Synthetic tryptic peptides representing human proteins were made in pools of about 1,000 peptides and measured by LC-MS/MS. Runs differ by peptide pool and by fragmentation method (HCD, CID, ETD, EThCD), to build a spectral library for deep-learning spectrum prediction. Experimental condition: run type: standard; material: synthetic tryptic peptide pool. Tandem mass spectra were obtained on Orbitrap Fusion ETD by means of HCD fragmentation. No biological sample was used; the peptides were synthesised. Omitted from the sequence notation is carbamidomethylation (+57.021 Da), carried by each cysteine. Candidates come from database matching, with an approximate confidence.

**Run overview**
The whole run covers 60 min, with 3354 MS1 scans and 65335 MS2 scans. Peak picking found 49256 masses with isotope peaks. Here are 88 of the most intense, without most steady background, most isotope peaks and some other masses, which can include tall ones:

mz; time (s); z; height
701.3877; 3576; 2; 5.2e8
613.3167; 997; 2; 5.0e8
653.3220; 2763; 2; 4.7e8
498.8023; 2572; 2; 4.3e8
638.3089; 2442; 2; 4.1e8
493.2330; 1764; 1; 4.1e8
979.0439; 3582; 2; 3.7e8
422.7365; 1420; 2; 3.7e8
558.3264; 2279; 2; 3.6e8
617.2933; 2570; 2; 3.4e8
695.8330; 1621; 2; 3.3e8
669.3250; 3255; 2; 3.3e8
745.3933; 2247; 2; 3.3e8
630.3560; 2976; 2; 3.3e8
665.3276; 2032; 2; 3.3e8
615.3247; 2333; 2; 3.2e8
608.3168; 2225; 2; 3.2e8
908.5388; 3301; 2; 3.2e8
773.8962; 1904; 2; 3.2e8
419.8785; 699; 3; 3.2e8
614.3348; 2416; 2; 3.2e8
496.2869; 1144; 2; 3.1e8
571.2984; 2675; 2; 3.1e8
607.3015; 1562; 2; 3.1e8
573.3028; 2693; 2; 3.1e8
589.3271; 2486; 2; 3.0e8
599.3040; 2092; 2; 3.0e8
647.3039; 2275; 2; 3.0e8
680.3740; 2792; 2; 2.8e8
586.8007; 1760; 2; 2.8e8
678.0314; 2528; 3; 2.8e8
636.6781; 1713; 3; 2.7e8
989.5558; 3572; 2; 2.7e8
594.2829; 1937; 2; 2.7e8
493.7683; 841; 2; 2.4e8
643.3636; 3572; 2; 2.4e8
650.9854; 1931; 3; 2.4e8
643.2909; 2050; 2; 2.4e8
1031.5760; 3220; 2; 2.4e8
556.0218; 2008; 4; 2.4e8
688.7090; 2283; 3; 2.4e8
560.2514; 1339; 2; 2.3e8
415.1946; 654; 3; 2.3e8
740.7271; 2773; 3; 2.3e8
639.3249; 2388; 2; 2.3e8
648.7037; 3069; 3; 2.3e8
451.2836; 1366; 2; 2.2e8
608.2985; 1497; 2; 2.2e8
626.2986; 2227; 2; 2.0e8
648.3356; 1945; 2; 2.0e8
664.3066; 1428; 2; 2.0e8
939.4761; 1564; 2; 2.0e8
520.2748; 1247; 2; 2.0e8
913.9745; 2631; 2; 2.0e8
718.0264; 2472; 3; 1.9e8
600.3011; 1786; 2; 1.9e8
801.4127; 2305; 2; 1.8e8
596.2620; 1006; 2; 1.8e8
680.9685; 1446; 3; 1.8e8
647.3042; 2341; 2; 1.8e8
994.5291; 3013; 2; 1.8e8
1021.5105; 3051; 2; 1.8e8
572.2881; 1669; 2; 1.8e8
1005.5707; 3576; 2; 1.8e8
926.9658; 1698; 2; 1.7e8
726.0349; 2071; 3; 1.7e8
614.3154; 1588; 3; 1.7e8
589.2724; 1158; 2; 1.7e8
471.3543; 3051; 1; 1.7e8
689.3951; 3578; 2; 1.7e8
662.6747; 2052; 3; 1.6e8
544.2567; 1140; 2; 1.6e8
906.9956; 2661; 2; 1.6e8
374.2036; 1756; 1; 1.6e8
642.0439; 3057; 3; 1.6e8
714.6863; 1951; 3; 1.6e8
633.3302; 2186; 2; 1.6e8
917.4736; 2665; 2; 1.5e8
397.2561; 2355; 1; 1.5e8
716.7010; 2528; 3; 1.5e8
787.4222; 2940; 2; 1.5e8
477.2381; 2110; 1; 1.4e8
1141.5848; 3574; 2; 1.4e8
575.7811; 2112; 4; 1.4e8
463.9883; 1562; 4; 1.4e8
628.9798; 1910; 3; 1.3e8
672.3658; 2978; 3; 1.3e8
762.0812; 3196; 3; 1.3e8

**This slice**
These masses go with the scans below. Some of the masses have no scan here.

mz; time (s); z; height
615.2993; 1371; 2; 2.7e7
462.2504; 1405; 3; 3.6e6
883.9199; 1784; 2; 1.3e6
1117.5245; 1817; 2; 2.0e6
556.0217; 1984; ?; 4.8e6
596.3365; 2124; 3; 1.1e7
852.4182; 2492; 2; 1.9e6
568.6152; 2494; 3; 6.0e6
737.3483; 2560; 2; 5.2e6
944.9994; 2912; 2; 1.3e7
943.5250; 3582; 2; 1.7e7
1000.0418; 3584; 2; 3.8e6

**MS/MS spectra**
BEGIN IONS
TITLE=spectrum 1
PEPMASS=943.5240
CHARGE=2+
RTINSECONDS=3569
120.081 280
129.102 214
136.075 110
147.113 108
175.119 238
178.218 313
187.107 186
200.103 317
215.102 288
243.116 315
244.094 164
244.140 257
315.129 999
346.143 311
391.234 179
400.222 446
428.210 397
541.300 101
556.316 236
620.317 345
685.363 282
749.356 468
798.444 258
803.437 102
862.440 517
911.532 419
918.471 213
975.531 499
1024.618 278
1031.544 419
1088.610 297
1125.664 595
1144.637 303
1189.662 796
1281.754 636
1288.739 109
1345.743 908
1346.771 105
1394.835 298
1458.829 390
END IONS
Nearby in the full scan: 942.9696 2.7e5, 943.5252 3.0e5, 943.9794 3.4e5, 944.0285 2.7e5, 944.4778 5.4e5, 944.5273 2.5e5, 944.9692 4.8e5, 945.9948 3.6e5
Rank 1: QDILGAVTLLLEGVM[+15.9949]AAR
Est. probability: 0.95
Next best: QDILAGVTLLLEGVM[+15.9949]AAR (0.05)
Assigned peaks under the best match:
175.119,y1 +R
620.317,y6
749.356,y7 +E
862.440,y8 +L
975.531,y9 +L
1088.610,y10 +L
1189.662,y11 +T
1288.739,y12 +V
244.094,b2 +QD
798.444,b8
911.532,b9 +L
1024.618,b10 +L
556.316,y6-CH4SO
685.363,y7-CH4SO
1125.664,y11-CH4SO

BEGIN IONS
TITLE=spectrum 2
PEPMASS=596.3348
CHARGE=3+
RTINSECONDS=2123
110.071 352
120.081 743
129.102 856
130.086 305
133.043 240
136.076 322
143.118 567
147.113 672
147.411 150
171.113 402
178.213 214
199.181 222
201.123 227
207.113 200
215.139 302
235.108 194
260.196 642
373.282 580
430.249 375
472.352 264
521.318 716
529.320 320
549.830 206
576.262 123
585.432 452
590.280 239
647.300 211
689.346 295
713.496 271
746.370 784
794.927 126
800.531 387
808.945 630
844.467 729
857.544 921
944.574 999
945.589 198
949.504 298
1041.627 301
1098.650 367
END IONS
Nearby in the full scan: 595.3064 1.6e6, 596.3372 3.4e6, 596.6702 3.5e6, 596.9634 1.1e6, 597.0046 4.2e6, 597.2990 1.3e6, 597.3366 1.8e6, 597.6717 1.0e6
Rank 1: VAKMVCGPSGSQLVLLK
Est. probability: 0.99
Next best: none in contention
Assigned peaks:
147.113,y1 +K
260.196,y2 +L
373.282,y3 +L
472.352,y4 +V
585.432,y5 +L
713.496,y6 +Q
800.531,y7 +S
857.544,y8 +G
944.574,y9 +S
1041.627,y10 +P
521.318,y10++
1098.650,y11 +G
549.830,y11++
808.945,y15++
844.467,y16++ +A
171.113,b2 +VA
430.249,b4 +KM
529.320,b5 +V
689.346,b6 +C
746.370,b7 +G
129.102,y1-H2O
130.086,y1-NH3
207.113,b4-NH3++
143.118,a2
133.043,immonium C(cam)
945.589,y9 13C

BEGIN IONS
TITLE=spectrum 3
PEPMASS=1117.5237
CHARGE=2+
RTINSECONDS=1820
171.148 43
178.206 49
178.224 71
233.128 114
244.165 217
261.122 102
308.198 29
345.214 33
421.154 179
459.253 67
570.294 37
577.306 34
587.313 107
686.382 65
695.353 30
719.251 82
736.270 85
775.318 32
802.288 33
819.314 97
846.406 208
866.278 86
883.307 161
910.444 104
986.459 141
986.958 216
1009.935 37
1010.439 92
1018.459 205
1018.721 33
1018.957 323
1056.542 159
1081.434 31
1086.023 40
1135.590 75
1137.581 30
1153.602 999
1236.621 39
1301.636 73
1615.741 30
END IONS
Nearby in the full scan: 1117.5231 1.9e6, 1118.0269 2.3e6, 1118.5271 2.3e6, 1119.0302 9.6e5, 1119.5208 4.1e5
Rank 1: VVPYCSNNM[+15.9949]PPICVQNTPK
Est. probability: 0.99
Next best: none in contention
Assigned peaks:
244.165,y2 +PK
345.214,y3 +T
587.313,y5 +QN
686.382,y6 +V
846.406,y7 +C
1056.542,y9 +PI
1153.602,y10 +P
577.306,y10++
1615.741,y14
1018.459,y17++ +PYC
459.253,b4
1081.434,b9
570.294,y5-NH3
1135.590,y10-H2O
1236.621,y11-CH4SO
986.459,y17-CH4SO++
1009.935,y17-NH3++
171.148,a2
233.128,internal-PY-CO
261.122,internal-PY
308.198,internal-PPI
421.154,internal-PYC
695.353,internal-PPICVQ
736.270,internal-PYCSNN
986.958,y17-CH4SO++ 13C
1018.957,y17++ 13C

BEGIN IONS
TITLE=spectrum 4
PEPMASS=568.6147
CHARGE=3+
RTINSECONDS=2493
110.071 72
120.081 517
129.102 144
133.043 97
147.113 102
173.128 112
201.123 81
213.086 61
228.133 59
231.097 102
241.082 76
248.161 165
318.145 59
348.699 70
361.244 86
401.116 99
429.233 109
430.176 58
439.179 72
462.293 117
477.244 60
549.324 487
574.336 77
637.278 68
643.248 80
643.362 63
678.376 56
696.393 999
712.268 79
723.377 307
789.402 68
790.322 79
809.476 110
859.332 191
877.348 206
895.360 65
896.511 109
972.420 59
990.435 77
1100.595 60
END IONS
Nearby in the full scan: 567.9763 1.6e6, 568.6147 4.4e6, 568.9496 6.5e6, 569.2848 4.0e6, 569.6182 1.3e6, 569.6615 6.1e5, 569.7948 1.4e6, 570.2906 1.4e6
Rank 1: EECGKGFSIFSTLTK
Est. probability: 0.99
Next best: none in contention
Assigned peaks:
147.113,y1 +K
248.161,y2 +T
361.244,y3 +L
462.293,y4 +T
549.324,y5 +S
696.393,y6 +F
348.699,y6++
809.476,y7 +I
896.511,y8 +S
1100.595,y10 +GF
643.362,y12++ +GK
723.377,y13++ +C
895.360,b8
129.102,y1-H2O
678.376,y6-H2O
241.082,b2-H2O
401.116,b3-H2O
643.248,b6-H2O
790.322,b7-H2O
877.348,b8-H2O
439.179,b8-H2O++
990.435,b9-H2O
231.097,a2
173.128,internal-SI-CO
201.123,internal-SI
120.081,immonium F
133.043,immonium C(cam)

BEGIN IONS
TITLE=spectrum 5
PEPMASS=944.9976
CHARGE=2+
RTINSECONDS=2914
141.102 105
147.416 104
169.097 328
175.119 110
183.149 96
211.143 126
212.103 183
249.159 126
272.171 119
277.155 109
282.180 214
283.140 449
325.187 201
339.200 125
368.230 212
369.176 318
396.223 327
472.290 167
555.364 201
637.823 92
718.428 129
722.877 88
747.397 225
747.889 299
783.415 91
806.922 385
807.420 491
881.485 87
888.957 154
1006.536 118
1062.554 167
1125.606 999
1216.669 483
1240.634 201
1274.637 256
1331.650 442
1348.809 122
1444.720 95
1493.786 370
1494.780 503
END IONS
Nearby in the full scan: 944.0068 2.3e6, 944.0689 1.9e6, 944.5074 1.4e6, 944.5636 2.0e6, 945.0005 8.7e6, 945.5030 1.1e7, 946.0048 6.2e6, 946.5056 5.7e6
Rank 1: LYPALGPDGSALFDTVPR
Est. probability: 0.90
Next best: none in contention
Assigned peaks:
175.119,y1 +R
272.171,y2 +P
472.290,y4 +TV
1062.554,y10
1274.637,y12 +PD
637.823,y12++
1331.650,y13 +G
1444.720,y14 +L
722.877,y14++
806.922,y16++ +PA
277.155,b2 +LY
249.159,a2
282.180,internal-PAL
339.200,internal-PALG
807.420,y16++ 13C

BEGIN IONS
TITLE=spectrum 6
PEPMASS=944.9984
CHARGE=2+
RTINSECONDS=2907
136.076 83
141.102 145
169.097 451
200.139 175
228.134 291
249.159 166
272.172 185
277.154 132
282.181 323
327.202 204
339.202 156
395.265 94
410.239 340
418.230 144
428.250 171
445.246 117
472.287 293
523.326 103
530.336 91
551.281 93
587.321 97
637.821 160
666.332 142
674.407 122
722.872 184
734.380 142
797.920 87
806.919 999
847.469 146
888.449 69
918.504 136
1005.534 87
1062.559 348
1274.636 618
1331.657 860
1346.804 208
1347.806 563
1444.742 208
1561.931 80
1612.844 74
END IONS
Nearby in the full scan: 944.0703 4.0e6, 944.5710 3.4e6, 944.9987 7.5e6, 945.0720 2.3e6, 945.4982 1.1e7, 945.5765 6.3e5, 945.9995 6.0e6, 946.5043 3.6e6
Same precursor as scan 5 and at about the same time. The peaks in common include that scan's y4, y10, y12, y12++, y13, y14, y14++ and y16++.
Rank 1: LYPALGPDGSALFDTVPR
Est. probability: 0.99
Next best: none in contention
Assigned peaks:
272.172,y2 +PR
472.287,y4 +TV
587.321,y5 +D
734.380,y6 +F
847.469,y7 +L
918.504,y8 +A
1005.534,y9 +S
1062.559,y10 +G
1274.636,y12 +PD
637.821,y12++
1331.657,y13 +G
666.332,y13++
1444.742,y14 +L
722.872,y14++
1612.844,y16 +PA
806.919,y16++
888.449,y17++ +Y
277.154,b2 +LY
445.246,b4 +PA
797.920,y16-H2O++
249.159,a2
141.102,internal-PA-CO
169.097,internal-PA
282.181,internal-PAL
339.202,internal-PALG
551.281,internal-PALGPD
136.076,immonium Y

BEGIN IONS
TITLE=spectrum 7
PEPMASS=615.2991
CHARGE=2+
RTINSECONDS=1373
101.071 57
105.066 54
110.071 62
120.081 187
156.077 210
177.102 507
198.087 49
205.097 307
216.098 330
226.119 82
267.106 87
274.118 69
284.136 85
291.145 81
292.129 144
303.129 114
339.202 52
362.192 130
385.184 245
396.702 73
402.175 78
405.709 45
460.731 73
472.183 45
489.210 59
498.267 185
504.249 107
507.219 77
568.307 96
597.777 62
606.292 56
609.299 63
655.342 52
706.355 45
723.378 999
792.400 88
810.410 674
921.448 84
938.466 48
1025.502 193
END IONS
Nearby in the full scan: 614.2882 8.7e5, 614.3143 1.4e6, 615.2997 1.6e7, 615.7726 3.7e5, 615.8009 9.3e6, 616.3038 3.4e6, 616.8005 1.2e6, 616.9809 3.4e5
Rank 1: GFSQSPQLTQH
Est. probability: 0.99
Next best: none in contention
Assigned peaks:
156.077,y1 +H
284.136,y2 +Q
385.184,y3 +T
498.267,y4 +L
723.378,y6 +PQ
362.192,y6++
810.410,y7 +S
405.709,y7++
938.466,y8 +Q
1025.502,y9 +S
205.097,b2 +GF
292.129,b3 +S
507.219,b5 +QS
267.106,y2-NH3
609.299,y5-NH3
706.355,y6-NH3
792.400,y7-H2O
396.702,y7-H2O++
921.448,y8-NH3
460.731,y8-H2O++
504.249,y9-H2O++
274.118,b3-H2O
402.175,b4-H2O
489.210,b5-H2O
177.102,a2
606.292,parent-H2O++
198.087,internal-SQ-H2O
216.098,internal-SQ
226.119,internal-PQ
303.129,internal-SQS
339.202,internal-PQL
568.307,internal-PQLTQ
101.071,immonium Q
110.071,immonium H
120.081,immonium F

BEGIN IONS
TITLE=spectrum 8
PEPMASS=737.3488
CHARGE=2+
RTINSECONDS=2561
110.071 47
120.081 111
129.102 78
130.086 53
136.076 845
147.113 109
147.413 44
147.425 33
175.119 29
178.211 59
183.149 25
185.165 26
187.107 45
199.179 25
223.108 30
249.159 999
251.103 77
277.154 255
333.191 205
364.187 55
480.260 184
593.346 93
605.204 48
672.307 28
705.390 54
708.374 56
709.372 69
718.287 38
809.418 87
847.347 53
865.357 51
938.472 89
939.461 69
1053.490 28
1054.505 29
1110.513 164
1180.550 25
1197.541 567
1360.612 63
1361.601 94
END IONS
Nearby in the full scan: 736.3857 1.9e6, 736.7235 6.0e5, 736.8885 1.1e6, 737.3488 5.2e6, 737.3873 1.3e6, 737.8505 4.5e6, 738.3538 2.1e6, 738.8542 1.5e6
Rank 1: LYSGDETDLFWK
Est. probability: 0.99
Next best: none in contention
Assigned peaks:
147.113,y1 +K
333.191,y2 +W
480.260,y3 +F
593.346,y4 +L
708.374,y5 +D
809.418,y6 +T
938.472,y7 +E
1053.490,y8 +D
1110.513,y9 +G
1197.541,y10 +S
1360.612,y11 +Y
277.154,b2 +LY
364.187,b3 +S
129.102,y1-H2O
130.086,y1-NH3
249.159,a2
223.108,internal-YS-CO
251.103,internal-YS
120.081,immonium F
136.076,immonium Y
939.461,y7 13C
1054.505,y8 13C
1361.601,y11 13C

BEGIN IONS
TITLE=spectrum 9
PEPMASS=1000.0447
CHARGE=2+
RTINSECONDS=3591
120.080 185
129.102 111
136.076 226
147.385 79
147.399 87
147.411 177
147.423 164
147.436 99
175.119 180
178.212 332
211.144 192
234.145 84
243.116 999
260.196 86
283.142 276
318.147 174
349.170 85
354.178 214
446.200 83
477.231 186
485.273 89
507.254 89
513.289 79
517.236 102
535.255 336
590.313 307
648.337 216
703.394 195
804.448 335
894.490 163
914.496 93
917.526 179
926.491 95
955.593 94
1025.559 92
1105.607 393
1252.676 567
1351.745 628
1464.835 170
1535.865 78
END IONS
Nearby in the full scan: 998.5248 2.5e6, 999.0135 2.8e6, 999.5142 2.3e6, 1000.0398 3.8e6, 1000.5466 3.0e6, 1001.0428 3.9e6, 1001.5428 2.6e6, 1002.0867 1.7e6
Rank 1: AAYSAAIVFSTLTLLQDSK
Est. probability: 0.99
Next best: none in contention
Assigned peaks:
234.145,y2 +SK
349.170,y3 +D
477.231,y4 +Q
590.313,y5 +L
703.394,y6 +L
804.448,y7 +T
917.526,y8 +L
1105.607,y10 +ST
1252.676,y11 +F
1351.745,y12 +V
1464.835,y13 +I
1535.865,y14 +A
535.255,b6
648.337,b7 +I
894.490,b9 +VF
129.102,y1-H2O
446.200,b5-H2O
517.236,b6-H2O
507.254,a6
120.080,immonium F
136.076,immonium Y

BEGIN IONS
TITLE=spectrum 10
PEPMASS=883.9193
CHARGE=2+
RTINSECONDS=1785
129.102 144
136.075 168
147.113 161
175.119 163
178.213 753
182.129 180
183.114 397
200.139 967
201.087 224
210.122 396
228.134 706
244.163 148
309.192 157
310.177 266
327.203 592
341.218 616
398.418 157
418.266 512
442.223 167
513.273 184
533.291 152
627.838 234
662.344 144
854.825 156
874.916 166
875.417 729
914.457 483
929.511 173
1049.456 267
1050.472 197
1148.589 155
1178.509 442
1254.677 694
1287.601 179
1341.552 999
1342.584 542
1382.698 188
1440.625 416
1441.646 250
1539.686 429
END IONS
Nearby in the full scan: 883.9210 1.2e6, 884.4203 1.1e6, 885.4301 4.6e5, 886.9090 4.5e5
Rank 1: QVVVYEEEEEDGTLK
Est. probability: 0.99
Next best: none in contention
Assigned peaks:
147.113,y1 +K
418.266,y4 +GTL
533.291,y5 +D
662.344,y6 +E
1049.456,y9 +EEE
1178.509,y10 +E
1341.552,y11 +Y
1440.625,y12 +V
1539.686,y13 +V
228.134,b2 +QV
327.203,b3 +V
129.102,y1-H2O
210.122,b2-H2O
309.192,b3-H2O
310.177,b3-NH3
200.139,a2
874.916,parent-H2O++
875.417,parent-NH3++
136.075,immonium Y
1050.472,y9 13C
1441.646,y12 13C

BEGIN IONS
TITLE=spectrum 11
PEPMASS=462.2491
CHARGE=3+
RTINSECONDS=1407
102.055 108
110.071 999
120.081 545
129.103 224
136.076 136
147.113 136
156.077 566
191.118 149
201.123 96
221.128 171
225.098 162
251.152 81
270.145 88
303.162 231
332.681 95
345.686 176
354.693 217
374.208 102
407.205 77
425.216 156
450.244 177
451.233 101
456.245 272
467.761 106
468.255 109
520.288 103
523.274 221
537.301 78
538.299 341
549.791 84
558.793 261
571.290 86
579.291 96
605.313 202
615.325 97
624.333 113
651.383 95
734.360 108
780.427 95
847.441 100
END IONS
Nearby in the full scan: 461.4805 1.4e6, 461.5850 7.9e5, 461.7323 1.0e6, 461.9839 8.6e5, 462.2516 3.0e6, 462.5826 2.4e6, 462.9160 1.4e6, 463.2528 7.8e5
Rank 1: HSSLLIEHQALH
Est. probability: 0.99
Next best: none in contention
Assigned peaks:
156.077,y1 +H
468.255,y4 +QAL
605.313,y5 +H
303.162,y5++
734.360,y6 +E
847.441,y7 +I
537.301,y9++ +LL
624.333,y11++ +SS
225.098,b2 +HS
425.216,b4 +SL
538.299,b5 +L
651.383,b6 +I
780.427,b7 +E
523.274,b9++ +HQ
558.793,b10++ +A
251.152,y2-H2O
451.233,y4-NH3
407.205,b4-H2O
520.288,b5-H2O
450.244,b8-H2O++
549.791,b10-H2O++
456.245,parent-H2O+++
201.123,internal-SL
102.055,immonium E
110.071,immonium H

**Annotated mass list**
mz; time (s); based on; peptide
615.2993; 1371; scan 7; GFSQSPQLTQH
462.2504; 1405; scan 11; HSSLLIEHQALH
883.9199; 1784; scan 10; QVVVYEEEEEDGTLK
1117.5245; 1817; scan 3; VVPYCSNNM[+15.9949]PPICVQNTPK
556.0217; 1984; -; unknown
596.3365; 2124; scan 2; VAKMVCGPSGSQLVLLK
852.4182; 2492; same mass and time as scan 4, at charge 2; EECGKGFSIFSTLTK
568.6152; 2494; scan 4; EECGKGFSIFSTLTK
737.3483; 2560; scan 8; LYSGDETDLFWK
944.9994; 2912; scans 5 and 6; LYPALGPDGSALFDTVPR
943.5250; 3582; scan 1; QDILGAVTLLLEGVM[+15.9949]AAR
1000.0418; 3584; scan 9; AAYSAAIVFSTLTLLQDSK